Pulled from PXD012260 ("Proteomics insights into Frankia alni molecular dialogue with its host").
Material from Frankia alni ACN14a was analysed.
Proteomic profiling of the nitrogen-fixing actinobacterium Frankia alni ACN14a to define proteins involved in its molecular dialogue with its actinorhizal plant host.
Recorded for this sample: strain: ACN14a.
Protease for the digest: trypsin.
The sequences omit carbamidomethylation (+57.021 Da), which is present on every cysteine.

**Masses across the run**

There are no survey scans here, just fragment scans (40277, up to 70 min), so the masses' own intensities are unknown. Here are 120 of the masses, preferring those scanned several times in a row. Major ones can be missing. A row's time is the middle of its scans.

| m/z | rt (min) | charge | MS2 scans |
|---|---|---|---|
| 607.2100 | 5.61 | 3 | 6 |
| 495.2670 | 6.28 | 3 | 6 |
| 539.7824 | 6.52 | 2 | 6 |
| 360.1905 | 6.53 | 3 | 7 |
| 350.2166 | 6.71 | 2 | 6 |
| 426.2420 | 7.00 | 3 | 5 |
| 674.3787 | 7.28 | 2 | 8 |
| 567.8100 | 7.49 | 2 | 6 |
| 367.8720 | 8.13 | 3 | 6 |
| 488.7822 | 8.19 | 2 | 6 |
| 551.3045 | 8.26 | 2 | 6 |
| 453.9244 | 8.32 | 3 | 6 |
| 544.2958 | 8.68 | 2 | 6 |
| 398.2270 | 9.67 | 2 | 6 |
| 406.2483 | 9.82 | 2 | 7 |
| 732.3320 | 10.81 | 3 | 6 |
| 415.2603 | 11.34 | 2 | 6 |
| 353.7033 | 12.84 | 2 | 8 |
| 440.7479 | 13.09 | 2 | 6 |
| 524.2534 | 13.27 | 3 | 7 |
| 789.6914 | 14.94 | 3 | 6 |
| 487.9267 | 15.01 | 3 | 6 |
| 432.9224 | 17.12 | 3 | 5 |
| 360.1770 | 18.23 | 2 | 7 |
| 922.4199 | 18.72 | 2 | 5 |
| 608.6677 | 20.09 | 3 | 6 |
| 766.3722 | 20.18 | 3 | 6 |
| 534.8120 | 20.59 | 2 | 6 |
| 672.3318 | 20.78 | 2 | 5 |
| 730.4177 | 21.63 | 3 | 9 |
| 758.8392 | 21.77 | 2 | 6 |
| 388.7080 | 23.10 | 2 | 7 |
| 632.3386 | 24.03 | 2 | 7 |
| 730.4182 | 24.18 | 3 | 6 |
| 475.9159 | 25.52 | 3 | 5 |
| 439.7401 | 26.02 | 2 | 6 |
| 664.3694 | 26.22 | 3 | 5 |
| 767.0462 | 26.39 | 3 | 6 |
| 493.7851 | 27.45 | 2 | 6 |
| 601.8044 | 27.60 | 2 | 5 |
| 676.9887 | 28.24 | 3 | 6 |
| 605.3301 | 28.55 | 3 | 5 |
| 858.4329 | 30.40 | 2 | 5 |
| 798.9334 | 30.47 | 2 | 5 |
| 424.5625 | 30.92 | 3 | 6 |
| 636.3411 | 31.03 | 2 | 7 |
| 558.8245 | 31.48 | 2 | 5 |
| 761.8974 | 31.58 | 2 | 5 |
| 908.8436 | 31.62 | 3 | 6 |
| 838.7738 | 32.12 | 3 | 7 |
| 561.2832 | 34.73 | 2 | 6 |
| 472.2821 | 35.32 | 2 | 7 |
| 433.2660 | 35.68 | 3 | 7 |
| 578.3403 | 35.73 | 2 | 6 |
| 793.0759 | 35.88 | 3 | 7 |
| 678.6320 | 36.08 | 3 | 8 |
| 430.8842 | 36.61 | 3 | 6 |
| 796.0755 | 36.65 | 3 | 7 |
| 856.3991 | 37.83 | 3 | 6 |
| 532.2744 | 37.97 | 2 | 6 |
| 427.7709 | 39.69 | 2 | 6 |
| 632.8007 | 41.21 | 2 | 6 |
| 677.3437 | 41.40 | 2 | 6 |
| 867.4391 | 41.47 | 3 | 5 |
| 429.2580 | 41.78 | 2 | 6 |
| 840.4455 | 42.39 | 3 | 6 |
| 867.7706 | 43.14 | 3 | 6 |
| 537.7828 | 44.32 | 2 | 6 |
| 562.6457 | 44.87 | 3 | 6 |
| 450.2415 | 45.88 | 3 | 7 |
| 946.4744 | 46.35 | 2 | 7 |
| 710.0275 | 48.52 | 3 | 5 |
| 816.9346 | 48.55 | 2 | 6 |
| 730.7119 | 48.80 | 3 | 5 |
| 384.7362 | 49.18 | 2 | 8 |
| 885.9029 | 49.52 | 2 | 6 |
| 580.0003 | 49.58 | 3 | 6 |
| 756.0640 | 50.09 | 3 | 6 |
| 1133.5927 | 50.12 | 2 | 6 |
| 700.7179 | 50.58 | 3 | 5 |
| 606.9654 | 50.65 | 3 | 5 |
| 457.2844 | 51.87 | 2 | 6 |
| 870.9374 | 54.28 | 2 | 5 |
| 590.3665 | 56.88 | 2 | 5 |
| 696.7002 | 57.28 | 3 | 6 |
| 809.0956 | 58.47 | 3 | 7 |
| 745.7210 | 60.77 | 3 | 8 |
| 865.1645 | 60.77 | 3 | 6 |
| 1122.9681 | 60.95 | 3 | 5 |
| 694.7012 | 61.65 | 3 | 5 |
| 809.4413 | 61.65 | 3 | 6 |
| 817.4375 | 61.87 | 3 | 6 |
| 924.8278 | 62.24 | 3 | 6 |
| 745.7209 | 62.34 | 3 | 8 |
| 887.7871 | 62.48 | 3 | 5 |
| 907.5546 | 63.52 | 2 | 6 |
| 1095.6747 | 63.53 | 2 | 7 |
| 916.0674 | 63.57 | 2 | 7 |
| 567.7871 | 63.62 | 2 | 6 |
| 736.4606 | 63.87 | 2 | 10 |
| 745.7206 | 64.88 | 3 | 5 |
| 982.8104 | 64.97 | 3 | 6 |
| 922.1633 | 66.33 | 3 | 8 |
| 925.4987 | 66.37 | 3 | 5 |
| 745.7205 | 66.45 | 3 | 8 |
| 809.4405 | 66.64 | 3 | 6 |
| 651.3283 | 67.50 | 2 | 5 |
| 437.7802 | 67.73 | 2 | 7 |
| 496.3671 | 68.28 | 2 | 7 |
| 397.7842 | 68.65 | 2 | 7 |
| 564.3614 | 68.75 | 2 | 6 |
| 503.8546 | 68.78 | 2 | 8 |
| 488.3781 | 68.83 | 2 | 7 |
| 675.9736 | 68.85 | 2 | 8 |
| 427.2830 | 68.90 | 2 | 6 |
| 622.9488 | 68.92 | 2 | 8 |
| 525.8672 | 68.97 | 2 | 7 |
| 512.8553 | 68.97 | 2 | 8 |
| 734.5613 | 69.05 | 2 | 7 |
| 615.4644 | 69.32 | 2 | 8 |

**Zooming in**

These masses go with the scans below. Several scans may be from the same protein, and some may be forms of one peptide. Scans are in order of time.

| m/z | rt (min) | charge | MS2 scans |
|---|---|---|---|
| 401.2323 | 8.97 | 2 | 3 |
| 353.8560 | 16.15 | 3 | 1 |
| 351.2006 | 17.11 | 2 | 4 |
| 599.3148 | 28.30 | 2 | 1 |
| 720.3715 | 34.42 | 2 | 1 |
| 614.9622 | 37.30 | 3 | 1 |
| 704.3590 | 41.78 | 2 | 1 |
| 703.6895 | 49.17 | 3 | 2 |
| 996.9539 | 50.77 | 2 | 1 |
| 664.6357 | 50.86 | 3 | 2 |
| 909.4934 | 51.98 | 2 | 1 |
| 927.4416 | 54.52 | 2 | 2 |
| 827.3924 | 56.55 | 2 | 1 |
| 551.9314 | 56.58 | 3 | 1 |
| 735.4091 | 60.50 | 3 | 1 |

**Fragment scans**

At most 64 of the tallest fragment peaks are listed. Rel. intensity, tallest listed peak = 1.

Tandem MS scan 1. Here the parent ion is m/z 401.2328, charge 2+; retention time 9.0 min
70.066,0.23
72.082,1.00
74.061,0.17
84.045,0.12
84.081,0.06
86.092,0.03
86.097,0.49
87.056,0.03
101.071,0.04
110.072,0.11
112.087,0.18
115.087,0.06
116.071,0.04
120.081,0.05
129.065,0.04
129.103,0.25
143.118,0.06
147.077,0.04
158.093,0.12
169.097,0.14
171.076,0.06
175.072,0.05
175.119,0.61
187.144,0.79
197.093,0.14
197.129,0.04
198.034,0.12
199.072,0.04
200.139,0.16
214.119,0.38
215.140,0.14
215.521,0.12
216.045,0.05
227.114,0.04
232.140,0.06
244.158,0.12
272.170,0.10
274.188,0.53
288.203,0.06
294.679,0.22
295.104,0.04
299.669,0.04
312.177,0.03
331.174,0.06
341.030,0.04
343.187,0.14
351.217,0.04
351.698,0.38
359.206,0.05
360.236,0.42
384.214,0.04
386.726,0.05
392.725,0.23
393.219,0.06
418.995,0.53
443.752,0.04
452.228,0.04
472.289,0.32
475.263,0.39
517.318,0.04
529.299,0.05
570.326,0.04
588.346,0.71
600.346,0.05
Proposed peptide: VNLDKGR
Probability correct: 99%
Fragment ions: imm. V = 72.08, y5 = 588.35, y1 = 175.12, imm. L/I = 86.10, y3 = 360.24, y4 = 475.26, y6^2+ = 351.70, b2 = 214.12, precursor-NH3^2+ = 392.73, y5^2+ = 294.68, imm. R-NH3 = 112.09, y6-NH3^2+ = 343.19, b2-NH3 = 197.09, y1-NH3 = 158.09, imm. K-NH3 = 84.08, y2 = 232.14, b5 = 570.33, imm. N = 87.06

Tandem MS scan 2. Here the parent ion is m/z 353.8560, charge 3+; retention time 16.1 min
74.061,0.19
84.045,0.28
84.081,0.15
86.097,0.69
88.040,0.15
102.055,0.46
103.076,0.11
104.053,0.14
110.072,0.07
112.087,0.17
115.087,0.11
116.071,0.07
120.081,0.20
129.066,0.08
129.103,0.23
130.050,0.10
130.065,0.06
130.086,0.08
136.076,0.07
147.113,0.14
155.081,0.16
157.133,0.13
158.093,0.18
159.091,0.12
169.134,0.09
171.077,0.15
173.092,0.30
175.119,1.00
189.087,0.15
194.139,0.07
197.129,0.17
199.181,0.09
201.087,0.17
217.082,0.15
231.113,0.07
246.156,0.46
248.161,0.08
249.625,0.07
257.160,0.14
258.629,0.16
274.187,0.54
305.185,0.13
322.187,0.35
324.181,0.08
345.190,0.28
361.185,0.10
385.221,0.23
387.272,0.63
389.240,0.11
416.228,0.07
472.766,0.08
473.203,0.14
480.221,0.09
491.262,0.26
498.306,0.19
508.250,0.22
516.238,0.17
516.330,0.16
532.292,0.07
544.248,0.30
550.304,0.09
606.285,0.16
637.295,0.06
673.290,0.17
Proposed peptide: DSRGGAELVR
Probability correct: 99%
Fragment ions: y1 = 175.12, imm. L/I = 86.10, y3 = 387.27, y2 = 274.19, imm. E = 102.06, b6 = 544.25, imm. E-H2O = 84.05, y4-H2O = 498.31, y1-NH3 = 158.09, b7 = 673.29, imm. R-NH3 = 112.09, a1 = 88.04, y2-NH3 = 257.16, y9^2+ = 472.77, y3^2+ = 194.14

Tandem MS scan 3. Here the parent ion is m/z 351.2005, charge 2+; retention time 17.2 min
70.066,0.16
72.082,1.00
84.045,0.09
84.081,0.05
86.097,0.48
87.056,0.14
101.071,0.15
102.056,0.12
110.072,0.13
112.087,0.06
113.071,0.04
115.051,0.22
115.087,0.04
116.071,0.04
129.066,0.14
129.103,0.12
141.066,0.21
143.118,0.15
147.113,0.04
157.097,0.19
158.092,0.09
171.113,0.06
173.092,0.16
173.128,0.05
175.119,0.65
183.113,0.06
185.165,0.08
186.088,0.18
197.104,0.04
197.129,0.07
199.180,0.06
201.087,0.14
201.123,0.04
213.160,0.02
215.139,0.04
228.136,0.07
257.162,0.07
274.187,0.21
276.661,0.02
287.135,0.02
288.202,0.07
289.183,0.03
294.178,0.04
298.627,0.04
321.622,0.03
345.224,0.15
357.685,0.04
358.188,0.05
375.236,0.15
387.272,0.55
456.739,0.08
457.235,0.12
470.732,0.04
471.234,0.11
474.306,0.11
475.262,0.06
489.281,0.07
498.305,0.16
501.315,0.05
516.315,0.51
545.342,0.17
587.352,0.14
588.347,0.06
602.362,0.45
Relative to scan 2, the neutral mass is about 358.16 Da lighter. Shared peaks include that scan's y1, y2 and y3. Shifted by that mass: scan 2's b6 to 186.09 (b3 here).
Proposed peptide: GGAELVR
Probability correct: 99%
Fragment ions: imm. V = 72.08, y1 = 175.12, y3 = 387.27, y4 = 516.32, imm. L/I = 86.10, b2 = 115.05, y2 = 274.19, b3 = 186.09, int. AE-CO = 173.09, y4-H2O = 498.31, int. GA-CO = 101.07, int. AE = 201.09, y5 = 587.35, a2 = 87.06, int. GA = 129.07, imm. E = 102.06, a3 = 158.09, imm. E-H2O = 84.05, int. LV-CO = 185.17, y2-NH3 = 257.16, imm. R-NH3 = 112.09, y5^2+ = 294.18, int. LV = 213.16

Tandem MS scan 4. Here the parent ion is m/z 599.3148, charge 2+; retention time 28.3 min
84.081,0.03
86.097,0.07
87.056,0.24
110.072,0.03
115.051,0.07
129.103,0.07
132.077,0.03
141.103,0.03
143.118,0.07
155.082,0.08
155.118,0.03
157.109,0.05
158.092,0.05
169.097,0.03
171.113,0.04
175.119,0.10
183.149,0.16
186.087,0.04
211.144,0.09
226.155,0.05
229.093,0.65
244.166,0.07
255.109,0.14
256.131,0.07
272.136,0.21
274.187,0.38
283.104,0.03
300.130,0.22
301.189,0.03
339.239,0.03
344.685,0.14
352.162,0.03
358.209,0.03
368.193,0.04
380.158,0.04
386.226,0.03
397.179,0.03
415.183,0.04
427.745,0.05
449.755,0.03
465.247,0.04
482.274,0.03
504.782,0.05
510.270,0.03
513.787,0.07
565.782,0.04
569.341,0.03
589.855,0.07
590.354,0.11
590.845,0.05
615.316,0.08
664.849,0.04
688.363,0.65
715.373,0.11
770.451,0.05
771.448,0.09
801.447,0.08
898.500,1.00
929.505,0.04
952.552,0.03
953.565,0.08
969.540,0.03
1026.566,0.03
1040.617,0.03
Proposed peptide: GGNAPLPTTDVR
Probability correct: 99%
Fragment ions: y8 = 898.50, b3 = 229.09, y6 = 688.36, y2 = 274.19, a2 = 87.06, b4 = 300.13, a4 = 272.14, int. PL-CO = 183.15, y6^2+ = 344.69, y1 = 175.12, int. PL = 211.14, y7 = 801.45, b2 = 115.05, imm. L/I = 86.10, y1-H2O = 157.11, y1-NH3 = 158.09, b5-NH3 = 380.16, int. PTTD = 415.18, int. NA = 186.09, y9 = 969.54, int. AP-CO = 141.10, b4-NH3 = 283.10, int. AP = 169.10, b6 = 510.27, a6 = 482.27, b5 = 397.18, y8^2+ = 449.76

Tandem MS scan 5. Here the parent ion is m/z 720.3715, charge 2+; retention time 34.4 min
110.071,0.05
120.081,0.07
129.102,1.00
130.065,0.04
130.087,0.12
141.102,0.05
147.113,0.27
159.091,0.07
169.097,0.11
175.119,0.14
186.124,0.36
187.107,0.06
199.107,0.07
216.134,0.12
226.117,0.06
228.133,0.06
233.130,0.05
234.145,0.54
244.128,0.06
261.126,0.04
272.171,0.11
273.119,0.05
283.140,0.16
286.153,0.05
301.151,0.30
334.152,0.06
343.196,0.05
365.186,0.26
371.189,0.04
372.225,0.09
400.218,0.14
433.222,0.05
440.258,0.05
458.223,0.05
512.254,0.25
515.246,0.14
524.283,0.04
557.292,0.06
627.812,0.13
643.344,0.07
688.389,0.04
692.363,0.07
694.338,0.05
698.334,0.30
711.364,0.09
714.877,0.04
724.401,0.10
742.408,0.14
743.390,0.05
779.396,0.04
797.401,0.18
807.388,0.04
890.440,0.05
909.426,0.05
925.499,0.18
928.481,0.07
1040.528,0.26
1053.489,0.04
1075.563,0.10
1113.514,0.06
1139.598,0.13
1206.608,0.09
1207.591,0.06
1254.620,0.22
Proposed peptide: GKDVDKVWFMSK
Probability correct: 99%
Fragment ions: y1-H2O = 129.10, y2 = 234.15, b2 = 186.12, y5 = 698.33, b3 = 301.15, y1 = 147.11, y3 = 365.19, y8 = 1040.53, y4 = 512.25, y10 = 1254.62, y7 = 925.50, y6 = 797.40, b3-H2O = 283.14, b5 = 515.25, b4 = 400.22, b7 = 742.41, y10^2+ = 627.81, y9 = 1139.60, y1-NH3 = 130.09, y2-H2O = 216.13, b2-NH3 = 169.10, b9 = 1075.56, b7-H2O = 724.40, a4 = 372.23, b10 = 1206.61, precursor-H2O^2+ = 711.36, b6 = 643.34, imm. F = 120.08, imm. W = 159.09, b8 = 928.48, int. KD = 244.13, int. KDV = 343.20, int. KDVD = 458.22, int. VWF = 433.22, y6-H2O = 779.40

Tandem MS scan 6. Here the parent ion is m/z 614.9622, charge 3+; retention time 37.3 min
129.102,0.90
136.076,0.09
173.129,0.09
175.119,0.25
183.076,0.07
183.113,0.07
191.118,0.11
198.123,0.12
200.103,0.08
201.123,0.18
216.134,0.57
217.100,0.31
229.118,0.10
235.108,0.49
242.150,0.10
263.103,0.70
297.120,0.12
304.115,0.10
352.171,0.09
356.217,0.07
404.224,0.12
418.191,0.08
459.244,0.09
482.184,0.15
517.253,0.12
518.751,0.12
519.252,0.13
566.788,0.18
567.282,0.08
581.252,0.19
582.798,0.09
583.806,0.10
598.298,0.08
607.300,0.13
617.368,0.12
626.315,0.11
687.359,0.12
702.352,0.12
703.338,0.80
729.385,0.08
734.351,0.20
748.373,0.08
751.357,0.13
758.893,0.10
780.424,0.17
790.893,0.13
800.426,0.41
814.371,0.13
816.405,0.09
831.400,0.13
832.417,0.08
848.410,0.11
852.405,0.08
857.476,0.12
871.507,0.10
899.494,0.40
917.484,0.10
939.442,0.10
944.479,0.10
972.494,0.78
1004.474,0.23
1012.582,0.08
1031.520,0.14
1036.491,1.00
Proposed peptide: FDLSESKPSTGLVM(ox)CR
Probability correct: 99%
Fragment ions: y9 = 1036.49, y9-CH4SO = 972.49, b2 = 263.10, a2 = 235.11, y1 = 175.12, y13^2+ = 734.35, y4 = 581.25, y3 = 482.18, y14^2+ = 790.89, y6 = 751.36, y9^2+ 13C = 519.25, y9^2+ = 518.75, y6-CH4SO = 687.36, y4-CH4SO = 517.25, y13-CH4SO^2+ = 702.35, y11^2+ = 626.32, y15^2+ = 848.41, y14-CH4SO^2+ = 758.89, y8 = 939.44, int. SES = 304.12, y15-CH4SO^2+ = 816.41, y10^2+ = 582.80, y7 = 852.41, y7-NH3^2+ = 418.19

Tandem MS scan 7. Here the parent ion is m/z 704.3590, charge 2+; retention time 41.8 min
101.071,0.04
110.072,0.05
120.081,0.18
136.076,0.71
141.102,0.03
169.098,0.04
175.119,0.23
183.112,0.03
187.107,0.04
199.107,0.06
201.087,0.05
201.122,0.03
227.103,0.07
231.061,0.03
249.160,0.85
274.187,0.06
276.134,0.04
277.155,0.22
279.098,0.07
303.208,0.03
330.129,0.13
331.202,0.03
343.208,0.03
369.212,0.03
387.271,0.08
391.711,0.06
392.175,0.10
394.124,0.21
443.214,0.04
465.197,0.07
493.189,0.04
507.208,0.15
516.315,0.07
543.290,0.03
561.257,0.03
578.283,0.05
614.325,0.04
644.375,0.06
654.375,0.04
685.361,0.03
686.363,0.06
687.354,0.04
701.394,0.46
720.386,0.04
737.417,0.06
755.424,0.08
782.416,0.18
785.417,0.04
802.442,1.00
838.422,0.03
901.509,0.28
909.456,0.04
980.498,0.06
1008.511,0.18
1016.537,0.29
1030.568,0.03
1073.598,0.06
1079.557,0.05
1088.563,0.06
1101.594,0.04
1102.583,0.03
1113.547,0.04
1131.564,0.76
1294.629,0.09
Proposed peptide: LYDDVTGQELVR
Probability correct: 99%
Fragment ions: y7 = 802.44, a2 = 249.16, y10 = 1131.56, imm. Y = 136.08, y6 = 701.39, y9 = 1016.54, y8 = 901.51, y1 = 175.12, b2 = 277.16, int. YDD = 394.12, b4 = 507.21, int. DDV = 330.13, y11 = 1294.63, y3 = 387.27, y4 = 516.32, int. YD = 279.10, y2 = 274.19, y5 = 644.38, int. YDDV = 493.19, y10-H2O = 1113.55, y7-NH3 = 785.42, imm. Q = 101.07, int. DD = 231.06, int. VT-H2O = 183.11, int. VT = 201.12

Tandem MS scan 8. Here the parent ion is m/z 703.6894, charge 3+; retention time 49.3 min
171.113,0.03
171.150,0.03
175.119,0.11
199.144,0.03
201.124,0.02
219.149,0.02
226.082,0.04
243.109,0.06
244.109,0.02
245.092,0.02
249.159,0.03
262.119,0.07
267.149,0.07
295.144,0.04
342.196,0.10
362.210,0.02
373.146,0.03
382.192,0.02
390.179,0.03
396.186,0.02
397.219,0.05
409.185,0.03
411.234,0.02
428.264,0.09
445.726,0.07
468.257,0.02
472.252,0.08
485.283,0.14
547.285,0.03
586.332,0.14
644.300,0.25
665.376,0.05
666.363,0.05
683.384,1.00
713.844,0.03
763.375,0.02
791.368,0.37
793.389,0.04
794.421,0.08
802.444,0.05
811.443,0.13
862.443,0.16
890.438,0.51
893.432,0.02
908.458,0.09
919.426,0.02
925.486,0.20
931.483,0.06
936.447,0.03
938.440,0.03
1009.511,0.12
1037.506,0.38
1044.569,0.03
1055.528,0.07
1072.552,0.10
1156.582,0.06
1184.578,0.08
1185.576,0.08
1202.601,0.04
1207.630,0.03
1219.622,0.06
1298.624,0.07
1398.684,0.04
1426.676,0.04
Proposed peptide: VRTDGDFVFFNQPTGPGVR
Probability correct: 99%
Fragment ions: y7 = 683.38, b8 = 890.44, b9 = 1037.51, b7 = 791.37, b6 = 644.30, y9 = 925.49, a8 = 862.44, y5 = 485.28, y6 = 586.33, y8 = 811.44, a9 = 1009.51, y1 = 175.12, y10 = 1072.55, y7^2+ = 342.20, y4 = 428.26, y9-NH3 = 908.46, b10 13C = 1185.58, b4 = 472.25, y8-NH3 = 794.42, b10 = 1184.58, int. FF-CO = 267.15, y10-NH3 = 1055.53, int. FN = 262.12, b11 = 1298.62, b8^2+ = 445.73, y11 = 1219.62, a10 = 1156.58, int. NQ = 243.11, y7-NH3 = 666.36, y7-H2O = 665.38, y8-H2O^2+ = 397.22, b12 = 1426.68, y11-NH3 = 1202.60, int. FF = 295.14, a12 = 1398.68, b12^2+ = 713.84, int. FNQ = 390.18, int. FFN = 409.19, a7 = 763.38, y4-NH3 = 411.23, y5-NH3 = 468.26, b7^2+ = 396.19

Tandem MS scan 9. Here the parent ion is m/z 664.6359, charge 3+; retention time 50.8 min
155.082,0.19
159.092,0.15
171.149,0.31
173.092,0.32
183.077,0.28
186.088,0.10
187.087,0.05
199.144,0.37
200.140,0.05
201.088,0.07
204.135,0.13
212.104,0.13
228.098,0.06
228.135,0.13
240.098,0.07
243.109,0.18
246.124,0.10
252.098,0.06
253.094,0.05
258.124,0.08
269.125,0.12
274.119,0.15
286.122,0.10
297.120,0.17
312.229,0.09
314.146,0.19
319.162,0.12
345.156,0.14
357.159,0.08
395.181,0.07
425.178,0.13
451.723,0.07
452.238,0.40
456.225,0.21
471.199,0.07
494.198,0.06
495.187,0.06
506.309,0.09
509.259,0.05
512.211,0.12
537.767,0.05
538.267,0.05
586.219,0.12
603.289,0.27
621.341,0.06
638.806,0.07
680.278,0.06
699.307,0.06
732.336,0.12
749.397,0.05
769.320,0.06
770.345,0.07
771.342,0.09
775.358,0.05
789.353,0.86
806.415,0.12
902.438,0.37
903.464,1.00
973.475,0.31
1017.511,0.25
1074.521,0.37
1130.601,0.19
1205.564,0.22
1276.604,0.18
Proposed peptide: EAGGQSWAMTAIGEFHDGK
Probability correct: 99%
Fragment ions: y7 = 789.35, y8 = 902.44, y10 = 1074.52, a2 = 173.09, y9 = 973.48, b2-H2O = 183.08, y5 = 603.29, y11 = 1205.56, y4 = 456.23, int. AGGQ = 314.15, y12 = 1276.60, int. GGQ = 243.11, b4-H2O = 297.12, int. SW = 274.12, imm. W = 159.09, int. SWA = 345.16, y2 = 204.14, b5-H2O = 425.18, y6 = 732.34, b6-H2O = 512.21, y3 = 319.16, int. GQ = 186.09, int. SW-CO = 246.12, y7-H2O = 771.34, int. WA = 258.12, b3-H2O = 240.10, int. GEFH = 471.20, y12^2+ = 638.81, y8^2+ = 451.72, y7^2+ = 395.18, b2 = 201.09, b8-H2O = 769.32, y10^2+ 13C = 538.27, int. HD = 253.09, y10^2+ = 537.77, y14^2+ = 775.36

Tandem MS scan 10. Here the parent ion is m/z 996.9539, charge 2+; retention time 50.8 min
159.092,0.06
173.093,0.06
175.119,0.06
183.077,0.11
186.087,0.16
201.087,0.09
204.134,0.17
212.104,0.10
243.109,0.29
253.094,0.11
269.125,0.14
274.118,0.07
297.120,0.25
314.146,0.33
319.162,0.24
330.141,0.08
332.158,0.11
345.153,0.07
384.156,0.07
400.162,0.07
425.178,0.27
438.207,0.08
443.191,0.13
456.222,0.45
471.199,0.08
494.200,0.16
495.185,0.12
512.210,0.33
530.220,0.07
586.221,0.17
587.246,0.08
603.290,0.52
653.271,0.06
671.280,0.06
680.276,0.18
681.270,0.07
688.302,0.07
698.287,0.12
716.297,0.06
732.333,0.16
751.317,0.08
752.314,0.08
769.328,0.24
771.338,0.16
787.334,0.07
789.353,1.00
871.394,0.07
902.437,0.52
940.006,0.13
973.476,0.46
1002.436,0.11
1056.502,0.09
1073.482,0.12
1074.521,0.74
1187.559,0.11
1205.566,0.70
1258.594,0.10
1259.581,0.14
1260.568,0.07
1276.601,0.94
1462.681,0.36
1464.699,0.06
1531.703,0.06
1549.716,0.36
Proposed peptide: EAGGQSWAMTAIGEFHDGK via the M+1 peak
Probability correct: 99%
Fragment ions: y7 = 789.35, y12 = 1276.60, y10 = 1074.52, y11 = 1205.57, y5 = 603.29, y8 = 902.44, y9 = 973.48, y4 = 456.22, y14 = 1549.72, y13 = 1462.68, b6-H2O = 512.21, int. AGGQ = 314.15, int. GGQ = 243.11, b5-H2O = 425.18, b4-H2O = 297.12, y3 = 319.16, b8-H2O = 769.33, y2 = 204.13, y6 = 732.33, y7-H2O = 771.34, int. GQ = 186.09, y12-NH3 = 1259.58, b5 = 443.19, b7-H2O = 698.29, int. HD = 253.09, y11-H2O = 1187.56, b2-H2O = 183.08, y12-H2O = 1258.59, b2 = 201.09, y10-H2O = 1056.50, int. GEFH = 471.20, int. GGQS = 330.14, y4-H2O = 438.21, b6 = 530.22, int. SW = 274.12, int. SWA = 345.15, b8 = 787.33, int. FHD = 400.16, a7 = 688.30, b13 = 1260.57, imm. W = 159.09, a2 = 173.09, y14-H2O = 1531.70, b7 = 716.30

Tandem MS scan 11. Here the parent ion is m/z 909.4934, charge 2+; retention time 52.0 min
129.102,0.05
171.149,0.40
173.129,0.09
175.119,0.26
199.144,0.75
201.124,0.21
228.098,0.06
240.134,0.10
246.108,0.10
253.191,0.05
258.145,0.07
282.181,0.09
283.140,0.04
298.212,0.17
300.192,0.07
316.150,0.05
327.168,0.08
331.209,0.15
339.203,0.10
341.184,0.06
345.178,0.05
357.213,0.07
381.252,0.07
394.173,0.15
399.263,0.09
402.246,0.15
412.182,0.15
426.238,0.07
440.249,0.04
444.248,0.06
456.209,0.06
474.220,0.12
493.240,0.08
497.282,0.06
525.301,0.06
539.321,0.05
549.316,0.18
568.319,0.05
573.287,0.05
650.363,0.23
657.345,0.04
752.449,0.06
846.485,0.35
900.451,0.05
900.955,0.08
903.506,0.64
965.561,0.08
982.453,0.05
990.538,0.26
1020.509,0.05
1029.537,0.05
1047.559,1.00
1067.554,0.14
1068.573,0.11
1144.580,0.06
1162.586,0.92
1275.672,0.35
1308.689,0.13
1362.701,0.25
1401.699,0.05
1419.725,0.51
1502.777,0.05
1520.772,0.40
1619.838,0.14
Proposed peptide: VVVTGSLDGSGPVTFAGVR
Probability correct: 99%
Fragment ions: y11 = 1047.56, y12 = 1162.59, b2 = 199.14, y9 = 903.51, y15 = 1419.73, y16 = 1520.77, a2 = 171.15, y13 = 1275.67, y8 = 846.49, y1 = 175.12, y10 = 990.54, y14 = 1362.70, y6 = 650.36, int. VT = 201.12, y5 = 549.32, b3 = 298.21, y4 = 402.25, y3 = 331.21, y17 = 1619.84, int. TGS = 246.11, int. VTG-H2O = 240.13, int. VT-CO = 173.13, int. VVT-H2O = 282.18, b4 = 399.26, int. VTG = 258.15, int. VVT = 300.19, b4-H2O = 381.25, int. VVTG = 357.21, b6-H2O = 525.30, int. SGPV = 341.18, y12-H2O = 1144.58, int. TGS-H2O = 228.10, int. VTGS = 345.18, y12-NH3^2+ = 573.29, int. SLD = 316.15

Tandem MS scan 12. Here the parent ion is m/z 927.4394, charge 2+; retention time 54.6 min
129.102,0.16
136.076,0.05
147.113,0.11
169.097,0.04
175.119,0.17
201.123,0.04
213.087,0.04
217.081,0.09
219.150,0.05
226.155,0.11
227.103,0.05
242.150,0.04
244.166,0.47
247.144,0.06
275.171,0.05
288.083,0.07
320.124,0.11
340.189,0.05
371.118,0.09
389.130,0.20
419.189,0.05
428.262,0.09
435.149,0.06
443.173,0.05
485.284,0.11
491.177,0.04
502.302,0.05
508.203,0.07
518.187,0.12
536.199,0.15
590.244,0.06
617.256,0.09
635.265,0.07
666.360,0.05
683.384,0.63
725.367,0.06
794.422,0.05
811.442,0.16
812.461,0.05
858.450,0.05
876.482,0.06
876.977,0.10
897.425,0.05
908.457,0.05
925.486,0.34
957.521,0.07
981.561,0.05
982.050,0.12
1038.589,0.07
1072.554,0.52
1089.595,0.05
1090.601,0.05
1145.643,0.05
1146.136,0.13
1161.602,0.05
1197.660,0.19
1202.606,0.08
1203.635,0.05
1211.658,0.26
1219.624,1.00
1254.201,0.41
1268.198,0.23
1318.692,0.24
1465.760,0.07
Relative to scan 8, this peptide measures about 255.18 Da lighter. The peaks in common include scan 8's y1, y4, y5, y7, y8, y9, y10 and y11. Moved by the same mass: scan 8's b7 to 536.20 (b5 here), b8 to 635.27 (b6 here).
Proposed peptide: TDGDFVFFNQPTGPGVR
Probability correct: 90%
Fragment ions: y11 = 1219.62, y7 = 683.38, y10 = 1072.55, y9 = 925.49, y12 = 1318.69, b4 = 389.13, y1 = 175.12, y8 = 811.44, b5 = 536.20, b5-H2O = 518.19, y5 = 485.28, int. GDF = 320.12, b2 = 217.08, b6-H2O = 617.26, b4-H2O = 371.12, y4 = 428.26, y11-NH3 = 1202.61, b6 = 635.27, int. DGD = 288.08, a5 = 508.20, y13 = 1465.76, int. FV = 247.14, int. DGDF = 435.15, y8-NH3 = 794.42, int. FV-CO = 219.15, y9-NH3 = 908.46, y7-NH3 = 666.36

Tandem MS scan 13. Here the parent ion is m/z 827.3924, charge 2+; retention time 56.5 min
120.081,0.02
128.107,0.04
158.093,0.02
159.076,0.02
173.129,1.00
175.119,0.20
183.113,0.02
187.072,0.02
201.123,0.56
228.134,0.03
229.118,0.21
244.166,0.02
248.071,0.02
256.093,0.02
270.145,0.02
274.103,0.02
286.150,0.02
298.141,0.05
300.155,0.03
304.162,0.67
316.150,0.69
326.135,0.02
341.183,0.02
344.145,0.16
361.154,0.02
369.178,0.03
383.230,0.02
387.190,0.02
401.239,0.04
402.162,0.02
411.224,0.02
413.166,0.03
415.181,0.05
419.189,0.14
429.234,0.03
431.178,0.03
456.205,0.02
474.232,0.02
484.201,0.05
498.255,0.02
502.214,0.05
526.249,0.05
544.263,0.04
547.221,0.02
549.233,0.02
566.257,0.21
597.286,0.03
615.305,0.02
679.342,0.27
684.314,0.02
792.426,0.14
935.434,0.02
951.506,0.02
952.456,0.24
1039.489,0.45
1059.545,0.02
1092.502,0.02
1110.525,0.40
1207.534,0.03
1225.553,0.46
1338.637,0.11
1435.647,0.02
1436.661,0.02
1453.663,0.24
Proposed peptide: SIDLDASCILFDER
Probability correct: 99%
Fragment ions: a2 = 173.13, b3 = 316.15, y2 = 304.16, b2 = 201.12, y10 = 1225.55, y8 = 1039.49, y9 = 1110.53, y5 = 679.34, y7 = 952.46, y12 = 1453.66, y4 = 566.26, int. ID = 229.12, y1 = 175.12, int. DLD = 344.15, y3 = 419.19, y6 = 792.43, y11 = 1338.64, int. DLDA = 415.18, b5-H2O = 526.25, b3-H2O = 298.14, b5 = 544.26, a4 = 401.24, b6-H2O = 597.29, b4 = 429.23, int. LDA = 300.16, y10-H2O = 1207.53, y12-H2O 13C = 1436.66, int. LDAS = 387.19, b7-H2O = 684.31, y12-H2O = 1435.65, b6 = 615.31, y7-NH3 = 935.43, int. DAS = 274.10, int. SCI = 361.15, imm. F = 120.08, b2-H2O = 183.11, int. AS = 159.08, b4-H2O = 411.22, int. DAS-H2O = 256.09, y2-H2O = 286.15, int. SC = 248.07, int. DA = 187.07, y3-NH3 = 402.16, y1-NH3 = 158.09, y4-NH3 = 549.23

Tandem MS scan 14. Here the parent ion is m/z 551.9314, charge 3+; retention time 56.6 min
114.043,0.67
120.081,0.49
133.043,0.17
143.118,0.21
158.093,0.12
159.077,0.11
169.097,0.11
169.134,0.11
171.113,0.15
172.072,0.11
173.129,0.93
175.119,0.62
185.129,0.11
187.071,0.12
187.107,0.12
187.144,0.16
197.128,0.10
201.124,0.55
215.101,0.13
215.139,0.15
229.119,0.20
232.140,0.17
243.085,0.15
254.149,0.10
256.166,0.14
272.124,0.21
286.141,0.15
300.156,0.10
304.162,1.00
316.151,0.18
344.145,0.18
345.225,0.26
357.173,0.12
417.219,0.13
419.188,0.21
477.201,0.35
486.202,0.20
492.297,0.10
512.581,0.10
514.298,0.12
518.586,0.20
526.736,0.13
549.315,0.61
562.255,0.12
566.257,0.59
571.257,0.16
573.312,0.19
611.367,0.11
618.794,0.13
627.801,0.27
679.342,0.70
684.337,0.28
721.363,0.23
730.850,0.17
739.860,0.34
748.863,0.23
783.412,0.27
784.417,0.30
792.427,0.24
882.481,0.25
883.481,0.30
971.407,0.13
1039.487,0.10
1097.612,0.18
Same neutral mass as scan 13, at another charge and at about the same time. Shared peaks include that scan's b3, y1, y2, y3, y4, y5, y6 and y8.
Proposed peptide: SIDLDASCILFDER
Probability correct: 99%
Fragment ions: y2 = 304.16, a2 = 173.13, y5 = 679.34, y1 = 175.12, y4 = 566.26, b2 = 201.12, imm. F = 120.08, y6 = 792.43, y3 = 419.19, int. DLD = 344.15, b3 = 316.15, imm. C(cam) = 133.04, y1-NH3 = 158.09, int. LDA = 300.16, y8 = 1039.49
Likely interfering peptide: VDGLAVTIVGDVLHSR, charge 3, m/z 550.98; its peaks: b2 = 215.10, b3 = 272.12, y5 = 611.37, y7 = 783.41, y8 = 882.48

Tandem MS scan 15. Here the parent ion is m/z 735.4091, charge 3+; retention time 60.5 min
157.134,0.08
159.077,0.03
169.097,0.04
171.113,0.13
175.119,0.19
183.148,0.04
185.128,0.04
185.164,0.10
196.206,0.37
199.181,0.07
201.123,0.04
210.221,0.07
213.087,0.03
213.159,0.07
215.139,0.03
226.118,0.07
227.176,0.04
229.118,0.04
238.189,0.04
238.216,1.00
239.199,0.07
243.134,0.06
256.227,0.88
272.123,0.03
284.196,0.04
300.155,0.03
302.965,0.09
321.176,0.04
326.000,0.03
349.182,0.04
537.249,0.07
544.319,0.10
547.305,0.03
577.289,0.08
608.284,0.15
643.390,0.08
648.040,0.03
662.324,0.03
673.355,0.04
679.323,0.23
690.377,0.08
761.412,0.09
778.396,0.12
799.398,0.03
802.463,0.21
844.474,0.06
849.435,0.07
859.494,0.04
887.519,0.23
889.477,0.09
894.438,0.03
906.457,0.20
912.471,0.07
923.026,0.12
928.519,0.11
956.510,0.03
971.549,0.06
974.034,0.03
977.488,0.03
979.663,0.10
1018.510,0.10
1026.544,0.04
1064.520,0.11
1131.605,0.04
Proposed peptide: FDPAGLGAETALILVELYRR
Probability correct: 85%
Fragment ions: y16^2+ = 887.52, y14^2+ = 802.46, y1 = 175.12, y17^2+ = 923.03, y18^2+ = 971.55, y18^3+ = 648.04
Likely interfering peptide: GLLDDVGELLLSAGAVAATDSSK, charge 3, m/z 734.72; its peaks: b2 = 171.11, b3 = 284.20, y3 = 321.18, y5 = 537.25, y7 = 679.32, y8 = 778.40, y9 = 849.44, y10 = 906.46, b9 = 912.47, y11 = 977.49, y12 = 1064.52

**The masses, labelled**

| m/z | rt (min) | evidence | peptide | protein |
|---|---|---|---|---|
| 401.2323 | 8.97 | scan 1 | VNLDKGR | Transport associated protein (Q0RCX6) |
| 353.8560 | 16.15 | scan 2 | DSRGGAELVR | Transport associated protein (Q0RCX6) |
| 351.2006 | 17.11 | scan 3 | GGAELVR | Transport associated protein (Q0RCX6) |
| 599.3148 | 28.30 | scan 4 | GGNAPLPTTDVR | Transport associated protein (Q0RCX6) |
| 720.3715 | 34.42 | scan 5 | GKDVDKVWFMSK | Transport associated protein (Q0RCX6) |
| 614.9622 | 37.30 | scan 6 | FDLSESKPSTGLVM(ox)CR | Transport associated protein (Q0RCX6) |
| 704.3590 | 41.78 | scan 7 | LYDDVTGQELVR | Transport associated protein (Q0RCX6) |
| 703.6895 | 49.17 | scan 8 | VRTDGDFVFFNQPTGPGVR | Transport associated protein (Q0RCX6) |
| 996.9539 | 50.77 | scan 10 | EAGGQSWAMTAIGEFHDGK via the M+1 peak | Transport associated protein (Q0RCX6) |
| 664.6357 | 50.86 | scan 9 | EAGGQSWAMTAIGEFHDGK | Transport associated protein (Q0RCX6) |
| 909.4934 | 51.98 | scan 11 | VVVTGSLDGSGPVTFAGVR | Transport associated protein (Q0RCX6) |
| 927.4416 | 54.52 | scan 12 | TDGDFVFFNQPTGPGVR | Transport associated protein (Q0RCX6) |
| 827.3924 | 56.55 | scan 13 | SIDLDASCILFDER | Transport associated protein (Q0RCX6) |
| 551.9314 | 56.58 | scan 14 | SIDLDASCILFDER | Transport associated protein (Q0RCX6) |
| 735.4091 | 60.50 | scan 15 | FDPAGLGAETALILVELYRR | Transport associated protein (Q0RCX6) |

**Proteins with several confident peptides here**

- Scans 1, 2, 3, 4, 5, 6, 7, 8, 9, 10, 11, 12, 13, 14 and 15: 13 peptides of Transport associated protein (FRAAL6074, Q0RCX6). These scans cover residues 8-19, 41-59, 80-98, 106-135, 306-312, 348-373, 434-461 and 465-483 of its 496 residues.